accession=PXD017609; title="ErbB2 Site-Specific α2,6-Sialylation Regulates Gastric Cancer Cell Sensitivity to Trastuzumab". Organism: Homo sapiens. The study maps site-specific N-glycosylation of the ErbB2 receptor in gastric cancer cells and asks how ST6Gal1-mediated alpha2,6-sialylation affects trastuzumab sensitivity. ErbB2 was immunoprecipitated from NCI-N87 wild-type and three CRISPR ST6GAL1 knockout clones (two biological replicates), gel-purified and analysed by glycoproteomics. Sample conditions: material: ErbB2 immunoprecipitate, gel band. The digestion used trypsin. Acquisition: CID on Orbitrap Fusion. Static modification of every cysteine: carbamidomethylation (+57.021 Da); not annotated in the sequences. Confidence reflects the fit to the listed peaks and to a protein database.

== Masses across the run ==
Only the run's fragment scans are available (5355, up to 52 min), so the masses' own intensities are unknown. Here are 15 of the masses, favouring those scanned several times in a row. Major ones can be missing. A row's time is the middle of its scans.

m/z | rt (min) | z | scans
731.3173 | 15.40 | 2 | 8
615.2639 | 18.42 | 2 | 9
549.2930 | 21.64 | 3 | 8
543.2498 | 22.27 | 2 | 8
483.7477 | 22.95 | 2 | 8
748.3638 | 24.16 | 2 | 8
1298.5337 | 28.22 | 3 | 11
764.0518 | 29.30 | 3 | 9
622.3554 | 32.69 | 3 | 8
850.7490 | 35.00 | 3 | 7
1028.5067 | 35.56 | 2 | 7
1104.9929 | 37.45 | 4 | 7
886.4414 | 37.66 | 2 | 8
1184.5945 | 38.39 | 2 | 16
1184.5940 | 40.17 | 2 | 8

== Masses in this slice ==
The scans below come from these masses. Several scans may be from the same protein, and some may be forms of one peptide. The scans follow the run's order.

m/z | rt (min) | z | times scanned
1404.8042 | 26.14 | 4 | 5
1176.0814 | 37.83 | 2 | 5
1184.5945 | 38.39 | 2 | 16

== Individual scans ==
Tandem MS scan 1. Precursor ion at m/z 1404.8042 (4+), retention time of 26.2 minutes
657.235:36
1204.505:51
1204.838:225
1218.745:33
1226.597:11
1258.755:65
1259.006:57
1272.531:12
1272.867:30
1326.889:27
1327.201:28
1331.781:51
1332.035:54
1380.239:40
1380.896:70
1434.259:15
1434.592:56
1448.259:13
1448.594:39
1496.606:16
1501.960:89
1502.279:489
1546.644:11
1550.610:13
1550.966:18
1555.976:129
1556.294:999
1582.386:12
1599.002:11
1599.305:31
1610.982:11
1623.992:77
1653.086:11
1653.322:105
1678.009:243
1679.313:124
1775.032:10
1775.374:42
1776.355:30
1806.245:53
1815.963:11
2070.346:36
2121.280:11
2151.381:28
First choice: not identified

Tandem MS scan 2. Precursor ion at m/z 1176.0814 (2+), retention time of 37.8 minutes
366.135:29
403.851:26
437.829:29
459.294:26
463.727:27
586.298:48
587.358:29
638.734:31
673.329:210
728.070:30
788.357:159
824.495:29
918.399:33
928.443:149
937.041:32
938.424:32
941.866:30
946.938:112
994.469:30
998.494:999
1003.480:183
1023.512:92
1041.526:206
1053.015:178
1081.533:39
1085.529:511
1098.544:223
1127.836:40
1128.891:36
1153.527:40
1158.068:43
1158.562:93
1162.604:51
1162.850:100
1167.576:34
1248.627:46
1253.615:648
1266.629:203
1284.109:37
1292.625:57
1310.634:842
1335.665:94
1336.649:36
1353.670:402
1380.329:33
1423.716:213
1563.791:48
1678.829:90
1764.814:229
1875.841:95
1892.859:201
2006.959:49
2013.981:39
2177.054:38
First choice: FVVIQN[-17.0265]EDLGPASPLDSTFYR - 0.70; or something unlisted - 0.30
Fragment matches: y4 (586.298), y5 (673.329), y6 (788.357), y8 (998.494), y9 (1085.529), y11 (1253.615), y12 (1310.634), y13 (1423.716), y16 (1764.814), y17 (1892.859), y17^2+ (946.938), y18^2+ (1003.480), y19^2+ (1053.015), b4 (459.294), b5 (587.358), b8 (928.443), b9 (1041.526), b10 (1098.544), b12 (1266.629), b13 (1353.670), b15 (1563.791), b16 (1678.829), b19 (2013.981), b20 (2177.054), y12-18 (1292.625), y17-17 (1875.841), y17-17^2+ (938.424), y18-18^2+ (994.469), b9-18 (1023.512), b10-17 (1081.533), b12-18 (1248.627), b13-18 (1335.665), b13-17 (1336.649), parent-17^2+ (1167.576)

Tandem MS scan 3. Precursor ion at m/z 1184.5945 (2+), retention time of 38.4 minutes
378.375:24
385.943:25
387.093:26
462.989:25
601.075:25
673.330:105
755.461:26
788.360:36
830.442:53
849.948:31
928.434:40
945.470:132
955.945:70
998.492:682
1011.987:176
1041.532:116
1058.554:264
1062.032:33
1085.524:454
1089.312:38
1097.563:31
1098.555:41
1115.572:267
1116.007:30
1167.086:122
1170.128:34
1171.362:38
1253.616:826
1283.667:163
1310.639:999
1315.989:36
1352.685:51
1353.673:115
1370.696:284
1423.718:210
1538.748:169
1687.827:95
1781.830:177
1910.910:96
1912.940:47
First choice: FVVIQNEDLGPASPLDSTFYR - 0.99
Fragment matches: y5 (673.330), y6 (788.360), y8 (998.492), y9 (1085.524), y11 (1253.616), y12 (1310.639), y13 (1423.718), y14 (1538.748), y16 (1781.830), y18^2+ (1011.987), b7 (830.442), b8 (945.470), b9 (1058.554), b10 (1115.572), b12 (1283.667), b13 (1370.696), b8-17 (928.434), b9-17 (1041.532), b10-18 (1097.563), b10-17 (1098.555), b13-18 (1352.685), b13-17 (1353.673)

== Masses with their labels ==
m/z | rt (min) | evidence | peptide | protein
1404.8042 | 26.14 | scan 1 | unlabelled | -
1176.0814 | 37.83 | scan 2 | FVVIQN[-17.0265]EDLGPASPLDSTFYR (uncertain) | ERBB2, if the peptide is right
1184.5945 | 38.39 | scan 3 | FVVIQNEDLGPASPLDSTFYR | ERBB2